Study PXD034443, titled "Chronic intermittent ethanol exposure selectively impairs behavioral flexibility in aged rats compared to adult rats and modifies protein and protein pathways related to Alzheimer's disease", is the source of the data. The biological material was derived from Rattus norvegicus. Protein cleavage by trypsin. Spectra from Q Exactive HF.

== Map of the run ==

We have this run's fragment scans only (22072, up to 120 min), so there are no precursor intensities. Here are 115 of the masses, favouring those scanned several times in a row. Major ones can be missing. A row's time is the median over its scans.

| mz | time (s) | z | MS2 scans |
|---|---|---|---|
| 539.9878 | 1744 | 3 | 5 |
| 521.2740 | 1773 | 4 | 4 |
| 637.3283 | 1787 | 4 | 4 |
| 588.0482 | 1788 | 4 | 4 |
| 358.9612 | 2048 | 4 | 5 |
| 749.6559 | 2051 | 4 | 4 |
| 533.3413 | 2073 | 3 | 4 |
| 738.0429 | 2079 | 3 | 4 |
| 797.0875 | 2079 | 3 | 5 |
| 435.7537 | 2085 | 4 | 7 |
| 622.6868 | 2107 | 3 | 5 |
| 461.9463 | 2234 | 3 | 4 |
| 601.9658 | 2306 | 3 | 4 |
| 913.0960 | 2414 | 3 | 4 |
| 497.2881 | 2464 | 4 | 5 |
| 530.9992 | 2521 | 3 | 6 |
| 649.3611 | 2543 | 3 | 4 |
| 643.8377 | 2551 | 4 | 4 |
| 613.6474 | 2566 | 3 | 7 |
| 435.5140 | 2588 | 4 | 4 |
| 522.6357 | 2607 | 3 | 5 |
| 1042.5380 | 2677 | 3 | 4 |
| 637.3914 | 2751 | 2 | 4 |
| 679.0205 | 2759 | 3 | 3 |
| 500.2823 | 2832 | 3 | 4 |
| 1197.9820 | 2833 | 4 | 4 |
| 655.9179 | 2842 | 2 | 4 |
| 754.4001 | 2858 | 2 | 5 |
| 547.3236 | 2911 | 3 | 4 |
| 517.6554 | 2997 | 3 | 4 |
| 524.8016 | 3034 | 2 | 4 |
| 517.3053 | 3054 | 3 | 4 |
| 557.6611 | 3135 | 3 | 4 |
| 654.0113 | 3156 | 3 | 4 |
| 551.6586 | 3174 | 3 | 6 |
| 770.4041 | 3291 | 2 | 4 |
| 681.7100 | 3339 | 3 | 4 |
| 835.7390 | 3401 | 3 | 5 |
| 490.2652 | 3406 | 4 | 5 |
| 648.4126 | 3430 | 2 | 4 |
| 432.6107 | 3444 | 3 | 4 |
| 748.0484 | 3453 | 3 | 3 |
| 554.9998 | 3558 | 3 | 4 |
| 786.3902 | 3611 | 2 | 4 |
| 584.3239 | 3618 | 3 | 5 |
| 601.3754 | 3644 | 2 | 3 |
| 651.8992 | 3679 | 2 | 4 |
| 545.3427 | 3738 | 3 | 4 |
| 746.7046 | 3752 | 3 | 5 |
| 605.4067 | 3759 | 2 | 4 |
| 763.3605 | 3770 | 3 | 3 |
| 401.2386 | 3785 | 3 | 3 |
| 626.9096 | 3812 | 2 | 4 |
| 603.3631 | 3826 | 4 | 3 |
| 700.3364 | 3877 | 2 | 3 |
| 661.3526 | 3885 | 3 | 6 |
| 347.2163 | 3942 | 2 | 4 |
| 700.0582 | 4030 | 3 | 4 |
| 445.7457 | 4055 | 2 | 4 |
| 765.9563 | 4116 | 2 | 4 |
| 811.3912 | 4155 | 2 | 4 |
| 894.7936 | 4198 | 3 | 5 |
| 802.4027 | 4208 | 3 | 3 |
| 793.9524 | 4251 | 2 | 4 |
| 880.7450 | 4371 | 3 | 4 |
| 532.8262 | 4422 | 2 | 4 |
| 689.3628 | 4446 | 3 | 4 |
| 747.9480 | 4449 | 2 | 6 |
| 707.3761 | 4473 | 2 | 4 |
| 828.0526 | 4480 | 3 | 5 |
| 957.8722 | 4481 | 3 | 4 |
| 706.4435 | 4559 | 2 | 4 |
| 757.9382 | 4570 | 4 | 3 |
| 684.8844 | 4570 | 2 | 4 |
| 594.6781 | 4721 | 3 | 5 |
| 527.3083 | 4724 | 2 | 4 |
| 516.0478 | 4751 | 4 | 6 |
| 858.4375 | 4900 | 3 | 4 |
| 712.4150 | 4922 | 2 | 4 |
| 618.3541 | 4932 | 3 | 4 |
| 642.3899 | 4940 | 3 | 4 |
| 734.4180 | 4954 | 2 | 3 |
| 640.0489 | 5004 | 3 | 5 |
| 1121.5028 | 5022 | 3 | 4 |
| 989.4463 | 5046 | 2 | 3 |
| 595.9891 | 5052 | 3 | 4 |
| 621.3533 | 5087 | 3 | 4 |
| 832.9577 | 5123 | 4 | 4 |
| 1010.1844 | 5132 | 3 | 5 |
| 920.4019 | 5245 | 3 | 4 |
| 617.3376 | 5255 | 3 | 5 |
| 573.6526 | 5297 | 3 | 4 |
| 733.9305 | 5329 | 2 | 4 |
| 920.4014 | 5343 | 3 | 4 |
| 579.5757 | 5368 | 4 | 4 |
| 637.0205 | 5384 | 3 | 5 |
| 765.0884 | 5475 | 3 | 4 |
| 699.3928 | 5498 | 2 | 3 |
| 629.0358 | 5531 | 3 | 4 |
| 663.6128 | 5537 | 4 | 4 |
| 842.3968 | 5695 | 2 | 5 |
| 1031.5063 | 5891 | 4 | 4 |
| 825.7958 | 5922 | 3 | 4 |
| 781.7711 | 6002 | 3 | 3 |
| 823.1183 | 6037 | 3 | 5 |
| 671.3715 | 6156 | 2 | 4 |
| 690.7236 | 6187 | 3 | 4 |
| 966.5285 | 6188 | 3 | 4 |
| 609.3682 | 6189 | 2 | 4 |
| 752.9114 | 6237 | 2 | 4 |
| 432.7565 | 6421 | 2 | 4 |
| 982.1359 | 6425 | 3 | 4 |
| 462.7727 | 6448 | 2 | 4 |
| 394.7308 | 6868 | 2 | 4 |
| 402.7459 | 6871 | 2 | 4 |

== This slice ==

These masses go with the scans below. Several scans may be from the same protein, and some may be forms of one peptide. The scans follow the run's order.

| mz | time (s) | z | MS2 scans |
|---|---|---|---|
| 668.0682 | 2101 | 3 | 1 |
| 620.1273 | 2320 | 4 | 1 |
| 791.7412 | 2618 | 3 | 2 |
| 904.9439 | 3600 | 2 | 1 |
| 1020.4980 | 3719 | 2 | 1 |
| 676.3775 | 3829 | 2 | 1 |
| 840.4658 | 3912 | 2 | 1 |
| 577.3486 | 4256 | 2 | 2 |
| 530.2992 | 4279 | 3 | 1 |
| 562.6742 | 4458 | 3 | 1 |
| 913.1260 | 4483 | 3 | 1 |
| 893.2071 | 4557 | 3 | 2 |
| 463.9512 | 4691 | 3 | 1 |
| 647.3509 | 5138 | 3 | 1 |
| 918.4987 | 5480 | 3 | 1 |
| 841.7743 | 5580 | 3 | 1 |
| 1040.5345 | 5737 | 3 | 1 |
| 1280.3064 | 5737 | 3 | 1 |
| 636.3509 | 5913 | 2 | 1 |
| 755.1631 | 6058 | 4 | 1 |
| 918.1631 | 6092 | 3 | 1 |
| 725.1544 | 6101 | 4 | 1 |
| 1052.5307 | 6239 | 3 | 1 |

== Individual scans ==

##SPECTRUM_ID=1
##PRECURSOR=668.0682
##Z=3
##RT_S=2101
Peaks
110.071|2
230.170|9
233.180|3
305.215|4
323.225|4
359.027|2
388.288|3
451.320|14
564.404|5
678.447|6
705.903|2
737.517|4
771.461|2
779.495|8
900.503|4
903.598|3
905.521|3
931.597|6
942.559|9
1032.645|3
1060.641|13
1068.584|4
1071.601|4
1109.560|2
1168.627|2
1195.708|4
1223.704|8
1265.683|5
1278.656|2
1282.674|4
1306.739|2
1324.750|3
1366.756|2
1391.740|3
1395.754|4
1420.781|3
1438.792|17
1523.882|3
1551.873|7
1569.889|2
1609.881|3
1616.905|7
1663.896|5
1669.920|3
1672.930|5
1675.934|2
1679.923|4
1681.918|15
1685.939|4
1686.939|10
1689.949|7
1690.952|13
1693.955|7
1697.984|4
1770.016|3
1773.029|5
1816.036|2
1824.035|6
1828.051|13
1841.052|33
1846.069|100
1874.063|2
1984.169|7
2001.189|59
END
Best hit: (+304.21)-K(+304.21)GHEYTNIK(+304.21)
Match confidence: very strong, 99%
Peak assignments:
- y1, 451.32
- y2, 564.40
- y3, 678.45
- y4, 779.50
- y5, 942.56
- y6, 1071.60
- y8, 1265.68
- b1, 737.52
- b3, 931.60
- b4, 1060.64
- b5, 1223.70
- b6, 1324.75
- b7, 1438.79
- b8, 1551.87
- b6-H2O, 1306.74
- b7-H2O, 1420.78
- a3, 903.60
- a4, 1032.65
- a5, 1195.71
- a8, 1523.88
- H immonium, 110.07
- whole tag, 305.22

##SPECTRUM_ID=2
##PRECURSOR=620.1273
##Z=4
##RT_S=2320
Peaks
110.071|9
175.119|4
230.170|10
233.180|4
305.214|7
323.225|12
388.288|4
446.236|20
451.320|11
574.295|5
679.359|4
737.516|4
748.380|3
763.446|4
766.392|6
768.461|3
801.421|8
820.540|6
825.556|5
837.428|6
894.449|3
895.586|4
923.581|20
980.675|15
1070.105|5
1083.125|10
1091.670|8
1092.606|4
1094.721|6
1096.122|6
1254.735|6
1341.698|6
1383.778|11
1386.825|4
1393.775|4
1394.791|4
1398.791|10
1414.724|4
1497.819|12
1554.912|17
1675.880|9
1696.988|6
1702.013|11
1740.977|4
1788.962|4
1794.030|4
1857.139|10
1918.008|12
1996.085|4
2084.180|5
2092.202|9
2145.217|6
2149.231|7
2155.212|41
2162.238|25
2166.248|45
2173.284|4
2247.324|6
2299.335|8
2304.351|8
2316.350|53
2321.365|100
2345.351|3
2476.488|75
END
Best hit: (+304.21)-K(+304.21)GEPAYENPK(+304.21)K(+304.21)
Match confidence: very strong, 99%
Peak assignments:
- y1, 451.32
- y3, 980.68
- y4, 1094.72
- y6, 1386.83
- y8, 1554.91
- y10, 1740.98
- b1, 737.52
- b3, 923.58
- b5, 1091.67
- b6, 1254.74
- b7, 1383.78
- b8, 1497.82
- a3, 895.59
- whole tag, 305.21

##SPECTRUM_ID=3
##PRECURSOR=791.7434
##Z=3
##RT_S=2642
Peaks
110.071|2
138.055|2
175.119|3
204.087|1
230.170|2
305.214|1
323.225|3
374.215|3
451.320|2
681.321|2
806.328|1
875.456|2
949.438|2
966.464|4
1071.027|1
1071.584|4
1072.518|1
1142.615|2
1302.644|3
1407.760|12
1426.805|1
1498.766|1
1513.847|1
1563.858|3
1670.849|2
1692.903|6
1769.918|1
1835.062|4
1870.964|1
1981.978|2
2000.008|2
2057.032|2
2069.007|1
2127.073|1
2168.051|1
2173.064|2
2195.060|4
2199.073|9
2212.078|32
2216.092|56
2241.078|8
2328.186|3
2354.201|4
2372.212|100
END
Best hit: (+304.21)-SC(+57.02)EERPPAAPVATVTEGAAR
Match confidence: very strong, 99%
Peak assignments:
- y1, 175.12
- y4, 374.22
- y9, 875.46
- y11, 1071.58
- y12, 1142.62
- y15, 1407.76
- y16, 1563.86
- y17, 1692.90
- y19, 1981.98
- b3, 681.32
- b5, 966.46
- b9, 1302.64
- b11, 1498.77
- b13, 1670.85
- b14, 1769.92
- b15, 1870.96
- b16, 2000.01
- b17, 2057.03
- b5-NH3, 949.44
- whole tag, 305.21

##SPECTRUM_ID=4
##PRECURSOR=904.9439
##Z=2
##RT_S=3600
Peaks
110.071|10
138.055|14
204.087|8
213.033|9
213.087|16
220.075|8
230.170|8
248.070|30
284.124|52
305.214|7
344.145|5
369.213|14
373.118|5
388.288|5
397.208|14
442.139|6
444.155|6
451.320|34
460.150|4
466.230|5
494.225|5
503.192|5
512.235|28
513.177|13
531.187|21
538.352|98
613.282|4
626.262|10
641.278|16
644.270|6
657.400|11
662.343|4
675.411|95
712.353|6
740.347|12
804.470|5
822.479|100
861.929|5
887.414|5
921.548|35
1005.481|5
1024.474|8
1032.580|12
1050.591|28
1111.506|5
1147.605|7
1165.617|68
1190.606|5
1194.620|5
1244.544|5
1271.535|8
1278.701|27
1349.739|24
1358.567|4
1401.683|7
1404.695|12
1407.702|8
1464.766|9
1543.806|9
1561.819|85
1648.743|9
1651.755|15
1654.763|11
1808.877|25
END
Best hit: SC(+57.02)PDAIDEVFHSK(+304.21)
Match confidence: very strong, 99%
Peak assignments:
- y1, 451.32
- y2, 538.35
- y3, 675.41
- y4, 822.48
- y5, 921.55
- y6, 1050.59
- y7, 1165.62
- y8, 1278.70
- y9, 1349.74
- y10, 1464.77
- y11, 1561.82
- b2, 248.07
- b4, 460.15
- b5, 531.19
- b6, 644.27
- b11, 1271.54
- b12, 1358.57
- y3-H2O, 657.40
- y4-H2O, 804.47
- y6-H2O, 1032.58
- y7-H2O, 1147.61
- y11-H2O, 1543.81
- b4-H2O, 442.14
- b5-H2O, 513.18
- b6-H2O, 626.26
- a2, 220.08
- a5, 503.19
- p, 1808.88
- int PD, 213.09
- int PDA, 284.12
- int DEV, 344.15
- int C(+57.02)PD, 373.12
- int PDAI, 397.21
- int C(+57.02)PDA, 444.16
- int PDAID, 512.24
- int PDAIDE, 641.28
- H immonium, 110.07
- whole tag, 305.21

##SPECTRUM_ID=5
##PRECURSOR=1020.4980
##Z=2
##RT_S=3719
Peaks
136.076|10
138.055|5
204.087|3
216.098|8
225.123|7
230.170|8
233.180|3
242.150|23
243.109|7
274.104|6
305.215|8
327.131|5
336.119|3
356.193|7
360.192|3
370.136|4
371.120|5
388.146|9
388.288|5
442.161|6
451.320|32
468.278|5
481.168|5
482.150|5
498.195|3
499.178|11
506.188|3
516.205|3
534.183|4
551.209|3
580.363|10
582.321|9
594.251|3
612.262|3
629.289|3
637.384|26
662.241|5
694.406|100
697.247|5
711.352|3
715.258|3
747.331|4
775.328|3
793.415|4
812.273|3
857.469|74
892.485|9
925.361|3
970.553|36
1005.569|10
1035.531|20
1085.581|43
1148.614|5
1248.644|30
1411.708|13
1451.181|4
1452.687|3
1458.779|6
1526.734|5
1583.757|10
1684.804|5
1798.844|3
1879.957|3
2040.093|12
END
Best hit: IQNTGDYYDLYGGEK(+304.21)
Match confidence: very strong, 99%
Peak assignments:
- y1, 451.32
- y2, 580.36
- y3, 637.38
- y4, 694.41
- y5, 857.47
- y6, 970.55
- y7, 1085.58
- y8, 1248.64
- y9, 1411.71
- y10, 1526.73
- y11, 1583.76
- y12, 1684.80
- y13, 1798.84
- b2, 242.15
- b3, 356.19
- b6, 629.29
- b2-NH3, 225.12
- b6-NH3, 612.26
- b7-NH3, 775.33
- int NT, 216.10
- int QN, 243.11
- int TGD, 274.10
- int GDY, 336.12
- int NTGD, 388.15
- int DYY, 442.16
- Y immonium, 136.08
- whole tag, 305.22

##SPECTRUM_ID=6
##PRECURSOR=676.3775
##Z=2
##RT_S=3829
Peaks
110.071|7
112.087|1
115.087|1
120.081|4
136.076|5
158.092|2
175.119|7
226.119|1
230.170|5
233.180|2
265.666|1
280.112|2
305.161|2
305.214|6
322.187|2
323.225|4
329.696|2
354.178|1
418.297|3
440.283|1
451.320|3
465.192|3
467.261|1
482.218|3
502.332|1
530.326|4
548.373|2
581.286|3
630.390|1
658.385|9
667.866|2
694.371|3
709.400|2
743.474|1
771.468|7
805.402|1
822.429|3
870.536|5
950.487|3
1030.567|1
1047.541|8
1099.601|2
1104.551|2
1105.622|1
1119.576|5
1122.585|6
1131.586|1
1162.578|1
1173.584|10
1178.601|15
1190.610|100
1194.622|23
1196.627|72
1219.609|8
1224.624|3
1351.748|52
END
Best hit: (+304.21)-PQQLVC(+57.02)FR
Match confidence: very strong, 99%
Peak assignments:
- y1, 175.12
- y2, 322.19
- y3, 482.22
- y4, 581.29
- y5, 694.37
- y6, 822.43
- y7, 950.49
- b2, 530.33
- b3, 658.39
- b4, 771.47
- b5, 870.54
- b6, 1030.57
- y1-NH3, 158.09
- y2-NH3, 305.16
- y3-NH3, 465.19
- y6-NH3, 805.40
- a2, 502.33
- a3, 630.39
- a4, 743.47
- p-NH3(2+), 667.87
- p, 1351.75
- R-NH3 immonium, 112.09
- F immonium, 120.08
- whole tag, 305.21

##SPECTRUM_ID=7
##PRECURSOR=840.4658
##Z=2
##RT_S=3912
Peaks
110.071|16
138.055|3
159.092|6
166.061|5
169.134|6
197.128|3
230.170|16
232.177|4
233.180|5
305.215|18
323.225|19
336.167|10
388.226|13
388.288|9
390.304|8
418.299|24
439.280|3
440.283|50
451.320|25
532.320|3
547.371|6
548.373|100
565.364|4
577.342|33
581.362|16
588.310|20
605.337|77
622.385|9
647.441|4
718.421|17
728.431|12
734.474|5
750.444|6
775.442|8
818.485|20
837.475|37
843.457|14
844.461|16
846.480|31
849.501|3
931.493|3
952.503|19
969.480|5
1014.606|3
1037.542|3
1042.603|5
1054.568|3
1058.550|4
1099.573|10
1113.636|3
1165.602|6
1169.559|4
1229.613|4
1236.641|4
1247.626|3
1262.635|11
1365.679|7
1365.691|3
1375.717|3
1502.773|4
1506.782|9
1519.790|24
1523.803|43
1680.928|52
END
Best hit: (+304.21)-LYFN(+0.98)SQGNK(+304.21)
Match confidence: very strong, 99%
Peak assignments:
- y1, 451.32
- y2, 565.36
- y3, 622.39
- y4, 750.44
- y5, 837.48
- y6, 952.50
- y7, 1099.57
- y8, 1262.64
- b1, 418.30
- b2, 581.36
- b3, 728.43
- b4, 843.46
- b6, 1058.55
- b8, 1229.61
- a1, 390.30
- whole tag, 305.22

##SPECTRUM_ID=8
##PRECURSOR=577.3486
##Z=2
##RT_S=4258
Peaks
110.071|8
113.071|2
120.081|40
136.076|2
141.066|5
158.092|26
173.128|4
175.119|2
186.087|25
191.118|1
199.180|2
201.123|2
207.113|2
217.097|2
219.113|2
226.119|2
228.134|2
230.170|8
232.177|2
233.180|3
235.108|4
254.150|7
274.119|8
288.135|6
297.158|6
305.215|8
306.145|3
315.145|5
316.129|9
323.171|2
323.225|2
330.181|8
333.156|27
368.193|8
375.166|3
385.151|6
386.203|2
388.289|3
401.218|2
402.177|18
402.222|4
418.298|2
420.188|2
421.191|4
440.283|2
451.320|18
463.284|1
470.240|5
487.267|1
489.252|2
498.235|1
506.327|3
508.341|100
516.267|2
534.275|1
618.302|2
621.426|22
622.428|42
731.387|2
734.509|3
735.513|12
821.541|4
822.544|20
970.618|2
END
Best hit: NAFSLLGK(+304.21)
Match confidence: very strong, 99%
Peak assignments:
- y1, 451.32
- y2, 508.34
- y3, 621.43
- y4, 734.51
- y5, 821.54
- b2, 186.09
- b3, 333.16
- b4, 420.19
- b3-H2O, 315.15
- b3-NH3, 316.13
- b4-H2O, 402.18
- a2, 158.09
- int SL-CO, 173.13
- int AF-CO, 191.12
- int SL, 201.12
- int FS-CO, 207.11
- int FS-H2O, 217.10
- int AF, 219.11
- int FS, 235.11
- int AFS-H2O, 288.14
- int AFS, 306.15
- F immonium, 120.08
- whole tag, 305.22

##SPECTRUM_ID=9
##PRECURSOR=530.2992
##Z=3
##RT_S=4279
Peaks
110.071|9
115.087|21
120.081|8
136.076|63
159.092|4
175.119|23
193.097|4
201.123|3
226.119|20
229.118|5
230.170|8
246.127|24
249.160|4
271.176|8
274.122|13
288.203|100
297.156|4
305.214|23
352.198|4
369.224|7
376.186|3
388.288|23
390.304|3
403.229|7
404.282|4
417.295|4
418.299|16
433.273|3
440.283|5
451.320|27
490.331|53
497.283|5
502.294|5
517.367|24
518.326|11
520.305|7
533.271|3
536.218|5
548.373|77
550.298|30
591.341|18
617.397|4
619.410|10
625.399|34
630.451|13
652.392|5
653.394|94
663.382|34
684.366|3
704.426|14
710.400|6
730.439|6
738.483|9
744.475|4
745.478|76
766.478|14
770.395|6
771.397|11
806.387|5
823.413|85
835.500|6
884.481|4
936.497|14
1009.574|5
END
Best hit: K(+304.21)GYIC(+57.02)IFDIR
Match confidence: very strong, 99%
Peak assignments:
- y1, 175.12
- y2, 288.20
- y3, 403.23
- y4, 550.30
- y5, 663.38
- y6, 823.41
- y7, 936.50
- b2, 490.33
- b3, 653.39
- b4, 766.48
- b6(2+), 520.31
- y2-NH3, 271.18
- y4-NH3, 533.27
- y6-NH3, 806.39
- a3, 625.40
- a4, 738.48
- int DI-CO, 201.12
- int DI, 229.12
- int IC(+57.02)-CO, 246.13
- int IC(+57.02), 274.12
- int IFD, 376.19
- int C(+57.02)IFD, 536.22
- F immonium, 120.08
- Y immonium, 136.08
- whole tag, 305.21

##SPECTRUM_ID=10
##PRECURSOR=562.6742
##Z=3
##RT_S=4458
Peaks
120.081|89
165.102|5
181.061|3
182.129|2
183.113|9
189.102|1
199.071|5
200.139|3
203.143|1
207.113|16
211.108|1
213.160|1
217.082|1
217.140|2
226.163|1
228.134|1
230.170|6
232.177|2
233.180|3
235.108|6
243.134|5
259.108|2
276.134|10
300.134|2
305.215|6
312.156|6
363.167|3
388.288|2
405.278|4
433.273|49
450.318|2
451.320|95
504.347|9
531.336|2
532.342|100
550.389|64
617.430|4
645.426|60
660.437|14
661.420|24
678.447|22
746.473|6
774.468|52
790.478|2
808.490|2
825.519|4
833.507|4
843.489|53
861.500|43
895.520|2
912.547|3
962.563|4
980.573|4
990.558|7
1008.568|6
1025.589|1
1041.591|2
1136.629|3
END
Best hit: (+304.21)-QVLESFQVK(+304.21)
Match confidence: very strong, 99%
Peak assignments:
- y1, 451.32
- y1(2+), 226.16
- y2, 550.39
- y3, 678.45
- y4, 825.52
- y5, 912.55
- y6, 1041.59
- b1, 433.27
- b2, 532.34
- b3, 645.43
- b4, 774.47
- b5, 861.50
- b6, 1008.57
- b7, 1136.63
- y3-H2O, 660.44
- y3-NH3, 661.42
- y4-NH3, 808.49
- y5-NH3, 895.52
- b5-H2O, 843.49
- b6-H2O, 990.56
- a1, 405.28
- a2, 504.35
- a3, 617.43
- a4, 746.47
- a5, 833.51
- a6, 980.57
- int ES-H2O, 199.07
- int QV-CO, 200.14
- int SF-CO, 207.11
- int VL, 213.16
- int ES, 217.08
- int QV, 228.13
- int SF, 235.11
- int LE, 243.13
- int FQ, 276.13
- int SFQ, 363.17
- F immonium, 120.08
- whole tag, 305.22

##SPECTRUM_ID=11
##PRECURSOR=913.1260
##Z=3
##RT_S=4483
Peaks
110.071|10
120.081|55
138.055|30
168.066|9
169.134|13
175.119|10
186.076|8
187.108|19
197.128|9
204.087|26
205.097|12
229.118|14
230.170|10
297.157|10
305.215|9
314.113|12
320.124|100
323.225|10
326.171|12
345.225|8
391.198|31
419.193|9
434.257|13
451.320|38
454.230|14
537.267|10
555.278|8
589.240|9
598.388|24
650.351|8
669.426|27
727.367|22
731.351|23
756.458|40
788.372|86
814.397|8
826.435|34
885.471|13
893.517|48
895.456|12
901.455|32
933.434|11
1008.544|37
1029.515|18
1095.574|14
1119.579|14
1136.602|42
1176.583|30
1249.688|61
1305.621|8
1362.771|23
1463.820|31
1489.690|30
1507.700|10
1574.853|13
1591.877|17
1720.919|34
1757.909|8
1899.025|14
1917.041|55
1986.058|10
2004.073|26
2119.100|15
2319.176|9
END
Best hit: FGDVEADSPVEQTIIQDHSAFK(+304.21)
Match confidence: very strong, 99%
Peak assignments:
- y1, 451.32
- y2, 598.39
- y3, 669.43
- y4, 756.46
- y5, 893.52
- y6, 1008.54
- y7, 1136.60
- y8, 1249.69
- y9, 1362.77
- y10, 1463.82
- y11, 1591.88
- y12, 1720.92
- y14, 1917.04
- y15, 2004.07
- y16, 2119.10
- y17(2+), 1095.57
- y18, 2319.18
- b2, 205.10
- b3, 320.12
- b4, 419.19
- y7-NH3, 1119.58
- y11-NH3, 1574.85
- y14-H2O, 1899.03
- y15-H2O, 1986.06
- a4, 391.20
- int PV-CO, 169.13
- int PV, 197.13
- int VE, 229.12
- int PVE, 326.17
- int PVEQ, 454.23
- int PVEQT, 555.28
- H immonium, 110.07
- F immonium, 120.08
- whole tag, 305.22

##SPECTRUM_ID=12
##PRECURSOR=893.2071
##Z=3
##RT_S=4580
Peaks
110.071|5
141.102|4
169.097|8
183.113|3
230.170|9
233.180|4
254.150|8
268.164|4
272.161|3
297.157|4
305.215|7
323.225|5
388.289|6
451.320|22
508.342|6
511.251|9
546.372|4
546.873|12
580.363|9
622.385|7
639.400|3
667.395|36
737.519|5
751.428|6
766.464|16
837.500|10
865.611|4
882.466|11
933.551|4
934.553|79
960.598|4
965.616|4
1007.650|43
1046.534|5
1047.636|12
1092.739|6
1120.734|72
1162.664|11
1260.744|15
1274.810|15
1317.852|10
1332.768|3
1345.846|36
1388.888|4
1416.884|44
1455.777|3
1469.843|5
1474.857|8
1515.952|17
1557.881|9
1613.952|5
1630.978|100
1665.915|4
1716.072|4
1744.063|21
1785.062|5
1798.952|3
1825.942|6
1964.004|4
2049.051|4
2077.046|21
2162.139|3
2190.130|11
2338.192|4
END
Best hit: (+304.21)-K(+304.21)GVNLPGAAVDLPAVSEK(+304.21)
Match confidence: very strong, 99%
Peak assignments:
- y1, 451.32
- y2, 580.36
- y3, 667.40
- y4, 766.46
- y5, 837.50
- y6, 934.55
- y7, 1047.64
- y8, 1162.66
- y10, 1332.77
- y13, 1557.88
- b1, 737.52
- b4, 1007.65
- b5, 1120.73
- b7, 1274.81
- b8, 1345.85
- b9, 1416.88
- b10, 1515.95
- b11, 1630.98
- b12, 1744.06
- b11-NH3, 1613.95
- a3, 865.61
- a5, 1092.74
- a8, 1317.85
- a9, 1388.89
- a12, 1716.07
- int PA-CO, 141.10
- int PA, 169.10
- int LPG, 268.16
- int PGAA, 297.16
- int PGAAVD, 511.25
- whole tag, 305.22

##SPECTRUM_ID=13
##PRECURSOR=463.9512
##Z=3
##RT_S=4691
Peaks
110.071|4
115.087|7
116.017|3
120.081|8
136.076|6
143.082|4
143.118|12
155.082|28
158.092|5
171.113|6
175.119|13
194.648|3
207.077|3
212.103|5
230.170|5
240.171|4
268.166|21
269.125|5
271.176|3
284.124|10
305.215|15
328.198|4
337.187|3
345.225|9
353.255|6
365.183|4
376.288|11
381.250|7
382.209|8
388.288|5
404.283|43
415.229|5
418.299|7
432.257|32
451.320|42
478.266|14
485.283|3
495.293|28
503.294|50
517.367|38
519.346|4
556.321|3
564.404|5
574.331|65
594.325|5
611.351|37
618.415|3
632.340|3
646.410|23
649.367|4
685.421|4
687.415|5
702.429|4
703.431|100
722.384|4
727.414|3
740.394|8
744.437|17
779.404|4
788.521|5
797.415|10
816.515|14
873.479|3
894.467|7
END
Best hit: (+304.21)-VLEGLAASGLR
Match confidence: very strong, 99%
Peak assignments:
- y1, 175.12
- y3, 345.23
- y4, 432.26
- y5, 503.29
- y6, 574.33
- y7, 687.42
- y8, 744.44
- y9, 873.48
- b1, 404.28
- b2, 517.37
- b3, 646.41
- b4, 703.43
- b5, 816.52
- y1-NH3, 158.09
- y2-NH3, 271.18
- y3-NH3, 328.20
- y4-NH3, 415.23
- y5-H2O, 485.28
- y6-H2O, 556.32
- y8-NH3, 727.41
- b4-H2O, 685.42
- a1, 376.29
- a3, 618.42
- a5, 788.52
- int AA-CO, 115.09
- int AA, 143.08
- int GL-CO, 143.12
- int GL, 171.11
- whole tag, 305.22

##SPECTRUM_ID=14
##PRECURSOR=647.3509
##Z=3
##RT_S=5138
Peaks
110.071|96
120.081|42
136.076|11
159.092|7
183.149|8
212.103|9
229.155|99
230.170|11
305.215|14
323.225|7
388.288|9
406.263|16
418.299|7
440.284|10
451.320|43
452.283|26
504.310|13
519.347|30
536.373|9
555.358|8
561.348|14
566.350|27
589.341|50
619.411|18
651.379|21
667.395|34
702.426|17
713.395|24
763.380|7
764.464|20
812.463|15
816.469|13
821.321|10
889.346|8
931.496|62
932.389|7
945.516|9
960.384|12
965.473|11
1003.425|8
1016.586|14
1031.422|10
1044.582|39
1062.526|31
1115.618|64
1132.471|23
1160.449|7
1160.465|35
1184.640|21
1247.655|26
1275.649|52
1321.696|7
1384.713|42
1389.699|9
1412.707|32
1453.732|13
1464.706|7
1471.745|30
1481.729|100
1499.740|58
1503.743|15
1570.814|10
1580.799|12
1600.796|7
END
Best hit: (+304.21)-FHLNDLAC(+57.02)HSVLPL
Match confidence: very strong, 99%
Peak assignments:
- y2, 229.16
- b1, 452.28
- b2, 589.34
- b3, 702.43
- b4, 816.47
- b5, 931.50
- b6, 1044.58
- b7, 1115.62
- b8, 1275.65
- b9, 1412.71
- b10, 1499.74
- y13-NH3, 1471.75
- b10-H2O, 1481.73
- b11-H2O, 1580.80
- a2, 561.35
- a6, 1016.59
- a8, 1247.66
- a9, 1384.71
- H immonium, 110.07
- F immonium, 120.08
- whole tag, 305.22

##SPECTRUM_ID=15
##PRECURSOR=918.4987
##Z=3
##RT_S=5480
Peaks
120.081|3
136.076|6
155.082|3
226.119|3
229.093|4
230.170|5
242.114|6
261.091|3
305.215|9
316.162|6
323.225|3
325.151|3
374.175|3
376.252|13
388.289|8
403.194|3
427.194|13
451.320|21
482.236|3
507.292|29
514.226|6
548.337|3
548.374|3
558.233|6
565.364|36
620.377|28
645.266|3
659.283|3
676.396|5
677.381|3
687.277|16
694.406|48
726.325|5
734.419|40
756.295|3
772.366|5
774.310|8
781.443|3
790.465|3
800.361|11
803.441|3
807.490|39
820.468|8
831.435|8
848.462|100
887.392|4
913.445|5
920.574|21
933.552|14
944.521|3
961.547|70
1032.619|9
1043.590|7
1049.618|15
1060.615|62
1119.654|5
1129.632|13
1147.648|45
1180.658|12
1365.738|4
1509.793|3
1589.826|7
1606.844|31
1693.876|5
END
Best hit: (+304.21)-AMLNNLVSPGSGQMELLENK(+304.21)
Match confidence: very strong, 99%
Peak assignments:
- y1, 451.32
- y2, 565.36
- y3, 694.41
- y4, 807.49
- y5, 920.57
- y6, 1049.62
- y7, 1180.66
- y9, 1365.74
- y11, 1509.79
- y12, 1606.84
- y13, 1693.88
- b1, 376.25
- b2, 507.29
- b3, 620.38
- b4, 734.42
- b5, 848.46
- b6, 961.55
- b7, 1060.62
- b8, 1147.65
- y2-NH3, 548.34
- y3-H2O, 676.40
- y3-NH3, 677.38
- y4-NH3, 790.47
- y12-NH3, 1589.83
- b5-NH3, 831.44
- b6-NH3, 944.52
- b7-NH3, 1043.59
- b8-H2O, 1129.63
- a5, 820.47
- a6, 933.55
- a7, 1032.62
- a8, 1119.65
- int PG, 155.08
- int NN, 229.09
- int SPG, 242.11
- int ME, 261.09
- int MEL, 374.18
- int PGSGQ, 427.19
- int PGSGQM, 558.23
- whole tag, 305.22

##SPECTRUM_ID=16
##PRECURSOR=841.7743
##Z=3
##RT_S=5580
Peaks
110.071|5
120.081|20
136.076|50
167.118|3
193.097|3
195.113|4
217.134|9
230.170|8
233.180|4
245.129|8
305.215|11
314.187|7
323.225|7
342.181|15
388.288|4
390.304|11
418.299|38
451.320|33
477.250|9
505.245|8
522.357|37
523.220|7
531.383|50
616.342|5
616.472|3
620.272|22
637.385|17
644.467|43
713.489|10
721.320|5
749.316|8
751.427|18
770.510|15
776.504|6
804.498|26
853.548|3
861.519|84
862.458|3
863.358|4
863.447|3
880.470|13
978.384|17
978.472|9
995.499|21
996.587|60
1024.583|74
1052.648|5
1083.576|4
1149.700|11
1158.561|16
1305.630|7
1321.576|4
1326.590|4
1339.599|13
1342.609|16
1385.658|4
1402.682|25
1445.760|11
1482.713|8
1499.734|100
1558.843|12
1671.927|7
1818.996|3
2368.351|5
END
Best hit: (+304.21)-ILLC(+57.02)GYPPFYDENDAK(+304.21)
Match confidence: very strong, 99%
Peak assignments:
- y1, 451.32
- y2, 522.36
- y3, 637.39
- y4, 751.43
- y5, 880.47
- y6, 995.50
- y7, 1158.56
- y8, 1305.63
- y9, 1402.68
- y10, 1499.73
- b1, 418.30
- b2, 531.38
- b3, 644.47
- b4, 804.50
- b5, 861.52
- b6, 1024.58
- y5-H2O, 862.46
- y5-NH3, 863.45
- y6-NH3, 978.47
- y9-NH3, 1385.66
- y10-NH3, 1482.71
- a1, 390.30
- a3, 616.47
- a4, 776.50
- a6, 996.59
- int PP-CO, 167.12
- int PP, 195.11
- int PF-CO, 217.13
- int PF, 245.13
- int PPF, 342.18
- int YPPF, 505.25
- int PFYD, 523.22
- int PPFYD, 620.27
- int PPFYDE, 749.32
- F immonium, 120.08
- Y immonium, 136.08
- whole tag, 305.22

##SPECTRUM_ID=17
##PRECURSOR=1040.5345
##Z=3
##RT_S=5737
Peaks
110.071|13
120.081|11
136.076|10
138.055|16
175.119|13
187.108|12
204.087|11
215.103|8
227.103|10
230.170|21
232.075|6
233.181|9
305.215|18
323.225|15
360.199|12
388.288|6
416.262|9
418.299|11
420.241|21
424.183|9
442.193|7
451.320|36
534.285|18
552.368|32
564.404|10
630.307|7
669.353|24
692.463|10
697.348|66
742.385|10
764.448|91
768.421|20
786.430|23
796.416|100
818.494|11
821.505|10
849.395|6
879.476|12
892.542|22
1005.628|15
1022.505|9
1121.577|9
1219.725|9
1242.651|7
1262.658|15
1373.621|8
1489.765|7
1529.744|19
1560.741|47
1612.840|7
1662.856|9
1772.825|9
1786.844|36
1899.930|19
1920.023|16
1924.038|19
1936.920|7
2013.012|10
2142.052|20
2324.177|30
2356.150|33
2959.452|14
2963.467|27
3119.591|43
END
Best hit: (+304.21)-DNYVPEVSALDQEIIEVDPDTK(+304.21) and a sodium ion in place of a proton (+21.982 Da), position not fixed by the fragments
Match confidence: strong, 90%
Peak assignments:
- y1, 451.32
- y2, 552.37
- y4, 764.45
- y5, 879.48
- y18, 2324.18
- b1, 420.24
- b2, 534.29
- b3, 697.35
- b4, 796.42
- b6, 1022.51
- b7, 1121.58
- b11, 1529.74
- b13, 1786.84
- b14, 1899.93
- b15, 2013.01
- b16, 2142.05
- b18, 2356.15
- a3, 669.35
- a4, 768.42
- p, 3119.59
- int VS, 187.11
- int VD, 215.10
- int PE, 227.10
- Y immonium, 136.08
- whole tag, 305.22

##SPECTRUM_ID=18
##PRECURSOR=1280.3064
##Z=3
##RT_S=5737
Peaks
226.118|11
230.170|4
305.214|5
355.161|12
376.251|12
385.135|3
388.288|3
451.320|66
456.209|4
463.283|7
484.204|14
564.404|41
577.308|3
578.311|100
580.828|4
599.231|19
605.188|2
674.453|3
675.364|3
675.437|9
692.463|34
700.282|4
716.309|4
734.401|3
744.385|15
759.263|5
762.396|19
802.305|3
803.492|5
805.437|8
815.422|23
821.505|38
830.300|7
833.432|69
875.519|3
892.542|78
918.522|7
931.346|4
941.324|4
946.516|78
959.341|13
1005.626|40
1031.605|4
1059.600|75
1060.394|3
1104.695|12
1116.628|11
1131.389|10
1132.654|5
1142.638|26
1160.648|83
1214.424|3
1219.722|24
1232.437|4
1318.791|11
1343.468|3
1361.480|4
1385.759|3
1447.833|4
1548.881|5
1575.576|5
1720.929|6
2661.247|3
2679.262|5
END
Best hit: (+304.21)-ASDPSALLTPQEEDC(+57.02)AEGDTEVDVIAEQLK(+304.21)
Match confidence: very strong, 99%
Peak assignments:
- y1, 451.32
- y2, 564.40
- y3, 692.46
- y4, 821.51
- y5, 892.54
- y6, 1005.63
- y7, 1104.70
- y8, 1219.72
- y9, 1318.79
- y10, 1447.83
- y11, 1548.88
- y13, 1720.93
- y21, 2679.26
- b1, 376.25
- b2, 463.28
- b3, 578.31
- b4, 675.36
- b5, 762.40
- b6, 833.43
- b7, 946.52
- b8, 1059.60
- b9, 1160.65
- b11, 1385.76
- y3-H2O, 674.45
- y3-NH3, 675.44
- y4-H2O, 803.49
- y5-NH3, 875.52
- y21-H2O, 2661.25
- b5-H2O, 744.39
- b6-H2O, 815.42
- b9-H2O, 1142.64
- a5, 734.40
- a6, 805.44
- a7, 918.52
- a8, 1031.61
- a9, 1132.65
- int PQ, 226.12
- int PQE, 355.16
- int TPQE, 456.21
- int PQEE, 484.20
- int PQEED, 599.23
- int PQEEDC(+57.02), 759.26
- whole tag, 305.21

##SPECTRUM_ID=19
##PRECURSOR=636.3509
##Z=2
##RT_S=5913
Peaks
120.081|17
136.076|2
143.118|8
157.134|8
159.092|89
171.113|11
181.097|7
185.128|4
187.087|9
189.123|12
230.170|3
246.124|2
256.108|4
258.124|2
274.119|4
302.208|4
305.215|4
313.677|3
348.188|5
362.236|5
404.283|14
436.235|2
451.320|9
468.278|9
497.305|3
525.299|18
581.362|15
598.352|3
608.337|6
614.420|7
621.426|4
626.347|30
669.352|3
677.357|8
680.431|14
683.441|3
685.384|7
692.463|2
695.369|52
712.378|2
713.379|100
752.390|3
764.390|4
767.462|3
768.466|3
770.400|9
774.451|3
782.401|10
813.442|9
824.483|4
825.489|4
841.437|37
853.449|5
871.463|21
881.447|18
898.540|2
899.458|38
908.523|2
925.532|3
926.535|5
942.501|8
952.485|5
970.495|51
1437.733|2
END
Best hit: (+304.21)-GYTSWAIGL
Match confidence: very strong, 99%
Peak assignments:
- y2, 189.12
- y3, 302.21
- b1, 362.24
- b2, 525.30
- b3, 626.35
- b4, 713.38
- b5, 899.46
- b6, 970.50
- y2-H2O, 171.11
- b3-H2O, 608.34
- b4-H2O, 695.37
- b5-H2O, 881.45
- b6-H2O, 952.49
- a2, 497.31
- a3, 598.35
- a4, 685.38
- a5, 871.46
- a6, 942.50
- int AI-CO, 157.13
- int AI, 185.13
- int SW-CO, 246.12
- int SW-H2O, 256.11
- int WA, 258.12
- int SW, 274.12
- Y immonium, 136.08
- W immonium, 159.09
- whole tag, 305.22

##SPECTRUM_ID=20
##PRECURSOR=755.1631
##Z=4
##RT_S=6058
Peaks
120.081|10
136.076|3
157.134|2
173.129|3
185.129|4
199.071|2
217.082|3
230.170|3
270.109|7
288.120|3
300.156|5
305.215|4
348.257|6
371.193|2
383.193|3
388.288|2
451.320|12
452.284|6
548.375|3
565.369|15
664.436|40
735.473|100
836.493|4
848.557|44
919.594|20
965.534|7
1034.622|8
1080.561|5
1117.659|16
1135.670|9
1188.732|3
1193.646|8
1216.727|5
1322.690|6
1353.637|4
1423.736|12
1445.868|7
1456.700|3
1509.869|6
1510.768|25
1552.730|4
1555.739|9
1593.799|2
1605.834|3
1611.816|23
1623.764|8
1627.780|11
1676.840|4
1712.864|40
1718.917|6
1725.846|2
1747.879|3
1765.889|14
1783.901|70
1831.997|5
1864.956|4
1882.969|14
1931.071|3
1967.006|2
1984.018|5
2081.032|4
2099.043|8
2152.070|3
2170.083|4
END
Best hit: (+304.21)-FLVALADTVATTSTELDENRDK(+304.21)
Match confidence: very strong, 99%
Peak assignments:
- y1, 451.32
- y4, 836.49
- y5, 965.53
- y6, 1080.56
- y7, 1193.65
- y8, 1322.69
- y9, 1423.74
- y10, 1510.77
- y11, 1611.82
- y12, 1712.86
- y13, 1783.90
- y14, 1882.97
- y15, 1984.02
- y16, 2099.04
- y17, 2170.08
- b1, 452.28
- b2, 565.37
- b3, 664.44
- b4, 735.47
- b5, 848.56
- b6, 919.59
- b7, 1034.62
- b8, 1135.67
- y11-H2O, 1593.80
- y13-H2O, 1765.89
- y14-H2O, 1864.96
- y15-NH3, 1967.01
- y16-H2O, 2081.03
- y17-H2O, 2152.07
- b8-H2O, 1117.66
- b9-H2O, 1216.73
- int AL-CO, 157.13
- int AL, 185.13
- int DT-H2O, 199.07
- int DT, 217.08
- int ADT-H2O, 270.11
- int ADT, 288.12
- int LAD, 300.16
- int ALAD, 371.19
- F immonium, 120.08
- whole tag, 305.22

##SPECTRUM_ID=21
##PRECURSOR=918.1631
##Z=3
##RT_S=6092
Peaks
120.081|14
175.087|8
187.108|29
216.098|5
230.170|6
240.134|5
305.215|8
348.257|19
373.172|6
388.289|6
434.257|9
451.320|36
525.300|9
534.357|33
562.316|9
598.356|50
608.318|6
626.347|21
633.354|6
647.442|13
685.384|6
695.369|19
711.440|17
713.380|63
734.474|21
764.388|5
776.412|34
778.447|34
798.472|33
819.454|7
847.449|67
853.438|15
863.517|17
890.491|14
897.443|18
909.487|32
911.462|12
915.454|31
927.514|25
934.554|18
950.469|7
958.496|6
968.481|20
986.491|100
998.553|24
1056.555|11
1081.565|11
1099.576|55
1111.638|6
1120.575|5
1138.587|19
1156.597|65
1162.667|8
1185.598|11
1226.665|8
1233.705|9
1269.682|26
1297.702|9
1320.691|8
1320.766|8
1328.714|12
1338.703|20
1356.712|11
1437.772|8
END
Relative to scan 19, this peptide measures about 1480.78 Da heavier. Shared peaks include scan 19's b2, b3 and b4.
Best hit: (+304.21)-GYTSW(+15.99)AIGLSVADLAESIM(+15.99)K(+304.21)
Match confidence: strong, 90%
Peak assignments:
- y1, 451.32
- y2, 598.36
- y3, 711.44
- y4, 798.47
- y5, 927.51
- y6, 998.55
- y7, 1111.64
- y8, 1226.67
- y9, 1297.70
- b2, 525.30
- b3, 626.35
- b4, 713.38
- b5, 915.45
- b6, 986.49
- b7, 1099.58
- b8, 1156.60
- b9, 1269.68
- b10, 1356.71
- y2-CH4SO, 534.36
- y3-CH4SO, 647.44
- y4-CH4SO, 734.47
- y5-CH4SO, 863.52
- y6-CH4SO, 934.55
- y8-CH4SO, 1162.67
- y9-CH4SO, 1233.71
- b4-H2O, 695.37
- b5-H2O, 897.44
- b6-H2O, 968.48
- b7-H2O, 1081.57
- b8-H2O, 1138.59
- b10-H2O, 1338.70
- b11-H2O, 1437.77
- a4, 685.38
- a6, 958.50
- a10, 1328.71
- int SV, 187.11
- int SVAD, 373.17
- whole tag, 305.22

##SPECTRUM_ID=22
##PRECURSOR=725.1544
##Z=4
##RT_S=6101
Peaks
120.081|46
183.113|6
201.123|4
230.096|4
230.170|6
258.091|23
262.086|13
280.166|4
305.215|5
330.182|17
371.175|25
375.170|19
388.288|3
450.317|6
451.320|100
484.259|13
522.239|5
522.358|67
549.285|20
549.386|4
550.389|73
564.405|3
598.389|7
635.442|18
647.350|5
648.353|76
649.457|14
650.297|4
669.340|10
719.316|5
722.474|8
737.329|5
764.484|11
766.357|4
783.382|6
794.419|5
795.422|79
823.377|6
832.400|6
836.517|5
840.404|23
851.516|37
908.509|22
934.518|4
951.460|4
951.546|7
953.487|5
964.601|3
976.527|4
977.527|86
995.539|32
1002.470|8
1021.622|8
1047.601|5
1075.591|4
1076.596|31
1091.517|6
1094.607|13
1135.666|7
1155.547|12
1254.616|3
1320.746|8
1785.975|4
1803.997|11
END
Best hit: (+304.21)-EDVFLSVPC(+57.02)ILGQNGISDVVK(+304.21)
Match confidence: very strong, 99%
Peak assignments:
- y1, 451.32
- y2, 550.39
- y3, 649.46
- y4, 764.48
- y5, 851.52
- y6, 964.60
- y7, 1021.62
- y8, 1135.67
- y10, 1320.75
- y14, 1804.00
- b2, 549.29
- b3, 648.35
- b4, 795.42
- b5, 908.51
- b6, 995.54
- b7, 1094.61
- y14-H2O, 1785.98
- b6-H2O, 977.53
- b7-H2O, 1076.60
- int LS-H2O, 183.11
- int LS, 201.12
- int PC(+57.02)-CO, 230.10
- int PC(+57.02), 258.09
- int PC(+57.02)I, 371.18
- int PC(+57.02)IL, 484.26
- int PC(+57.02)ILGQ, 669.34
- F immonium, 120.08
- whole tag, 305.22

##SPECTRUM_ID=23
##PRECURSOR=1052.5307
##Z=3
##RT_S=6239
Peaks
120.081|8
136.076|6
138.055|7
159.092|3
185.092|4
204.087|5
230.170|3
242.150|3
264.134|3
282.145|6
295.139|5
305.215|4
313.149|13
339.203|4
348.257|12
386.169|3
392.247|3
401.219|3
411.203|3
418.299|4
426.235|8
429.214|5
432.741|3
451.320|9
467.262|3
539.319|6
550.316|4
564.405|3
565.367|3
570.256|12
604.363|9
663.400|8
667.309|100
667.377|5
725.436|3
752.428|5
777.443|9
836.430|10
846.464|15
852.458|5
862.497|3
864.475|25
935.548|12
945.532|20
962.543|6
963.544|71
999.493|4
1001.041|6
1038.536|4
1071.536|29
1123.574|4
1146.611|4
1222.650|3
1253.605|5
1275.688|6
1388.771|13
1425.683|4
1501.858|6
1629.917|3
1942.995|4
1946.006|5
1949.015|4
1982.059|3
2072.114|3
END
Best hit: (+304.21)-STGLNSVPSQILQGQWAAQSMPPSFGY
Match confidence: very strong, 99%
Peak assignments:
- y3, 386.17
- y5, 570.26
- y6, 667.31
- b1, 392.25
- b3, 550.32
- b4, 663.40
- b5, 777.44
- b6, 864.48
- b7, 963.54
- b10, 1275.69
- b11, 1388.77
- b12, 1501.86
- b13, 1629.92
- b17, 2072.11
- b6-H2O, 846.46
- b7-H2O, 945.53
- a7, 935.55
- int PS, 185.09
- int QI, 242.15
- int PPS-H2O, 264.13
- int PPS, 282.15
- int PSQ-H2O, 295.14
- int PSQ, 313.15
- int PSQI, 426.24
- int PPSF, 429.21
- int PSQIL, 539.32
- int PSQILQ, 667.38
- F immonium, 120.08
- Y immonium, 136.08
- W immonium, 159.09
- whole tag, 305.22

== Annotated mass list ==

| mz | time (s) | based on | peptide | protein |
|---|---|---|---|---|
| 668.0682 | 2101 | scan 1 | (+304.21)-K(+304.21)GHEYTNIK(+304.21) | Ptpn11 |
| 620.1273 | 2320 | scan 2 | (+304.21)-K(+304.21)GEPAYENPK(+304.21)K(+304.21) | Auts2 |
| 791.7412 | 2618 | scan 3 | (+304.21)-SC(+57.02)EERPPAAPVATVTEGAAR | Trmt1 |
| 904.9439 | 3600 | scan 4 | SC(+57.02)PDAIDEVFHSK(+304.21) | Cd9 |
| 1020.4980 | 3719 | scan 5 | IQNTGDYYDLYGGEK(+304.21) | Ptpn11 |
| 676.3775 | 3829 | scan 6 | (+304.21)-PQQLVC(+57.02)FR | Dmxl2 |
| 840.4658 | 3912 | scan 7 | (+304.21)-LYFN(+0.98)SQGNK(+304.21) | Dmxl2 |
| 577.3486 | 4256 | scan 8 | NAFSLLGK(+304.21) | Dmxl2 |
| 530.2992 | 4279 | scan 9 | K(+304.21)GYIC(+57.02)IFDIR | Dmxl2 |
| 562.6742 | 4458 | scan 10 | (+304.21)-QVLESFQVK(+304.21) | Cd9 |
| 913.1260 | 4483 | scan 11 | FGDVEADSPVEQTIIQDHSAFK(+304.21) | Dmxl2 |
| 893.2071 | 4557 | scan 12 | (+304.21)-K(+304.21)GVNLPGAAVDLPAVSEK(+304.21) | Pkm |
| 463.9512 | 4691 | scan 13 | (+304.21)-VLEGLAASGLR | Trmt1 |
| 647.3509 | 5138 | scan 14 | (+304.21)-FHLNDLAC(+57.02)HSVLPL | Dmxl2 |
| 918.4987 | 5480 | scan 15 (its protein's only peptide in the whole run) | (+304.21)-AMLNNLVSPGSGQMELLENK(+304.21) | Htatip2 (rests on one peptide) |
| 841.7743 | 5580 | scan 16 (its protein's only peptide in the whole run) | (+304.21)-ILLC(+57.02)GYPPFYDENDAK(+304.21) | Camk1 (rests on one peptide) |
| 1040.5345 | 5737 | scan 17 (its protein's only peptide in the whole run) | (+304.21)-DNYVPEVSALDQEIIEVDPDTK(+304.21) + a sodium ion in place of a proton (+21.982 Da) (site open) | Rps17 (rests on one peptide) |
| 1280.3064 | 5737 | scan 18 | (+304.21)-ASDPSALLTPQEEDC(+57.02)AEGDTEVDVIAEQLK(+304.21) | Dmxl2 |
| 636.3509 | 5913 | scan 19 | (+304.21)-GYTSWAIGL | Ldha |
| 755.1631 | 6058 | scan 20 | (+304.21)-FLVALADTVATTSTELDENRDK(+304.21) | Dmxl2 |
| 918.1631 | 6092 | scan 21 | (+304.21)-GYTSW(+15.99)AIGLSVADLAESIM(+15.99)K(+304.21) | Ldha |
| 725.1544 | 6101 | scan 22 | (+304.21)-EDVFLSVPC(+57.02)ILGQNGISDVVK(+304.21) | Ldha |
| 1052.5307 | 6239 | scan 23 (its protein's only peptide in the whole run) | (+304.21)-STGLNSVPSQILQGQWAAQSMPPSFGY | Itgav (rests on one peptide) |

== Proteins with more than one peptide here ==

- Scans 1 and 5: 2 peptides of Tyrosine-protein phosphatase non-receptor type 11 (Ptpn11, P41499). These scans cover residues 56-70 and 538-546 of its 593 residues.
- Scans 3 and 13: 2 peptides of tRNA (guanine(26)-N(2))-dimethyltransferase (Trmt1, A0A140UHW6). These scans cover residues 45-64 and 155-165 of its 663 residues.
- Scans 4 and 10: 2 peptides of CD9 antigen (Cd9, P40241). These scans cover residues 169-190 of its 226 residues.
- Scans 6, 7, 8, 9, 11, 14, 18 and 20: 8 peptides of Dmx-like 2 (Dmxl2, F1M3W5). These scans cover residues 651-664, 1282-1303, 1534-1555, 1712-1719, 2011-2040, 2815-2822, 2832-2840 and 2941-2950 of its 3056 residues.
- Scans 19, 21 and 22: 3 peptides of L-lactate dehydrogenase A chain (Ldha, P04642). These scans cover residues 246-265 and 285-305 of its 332 residues.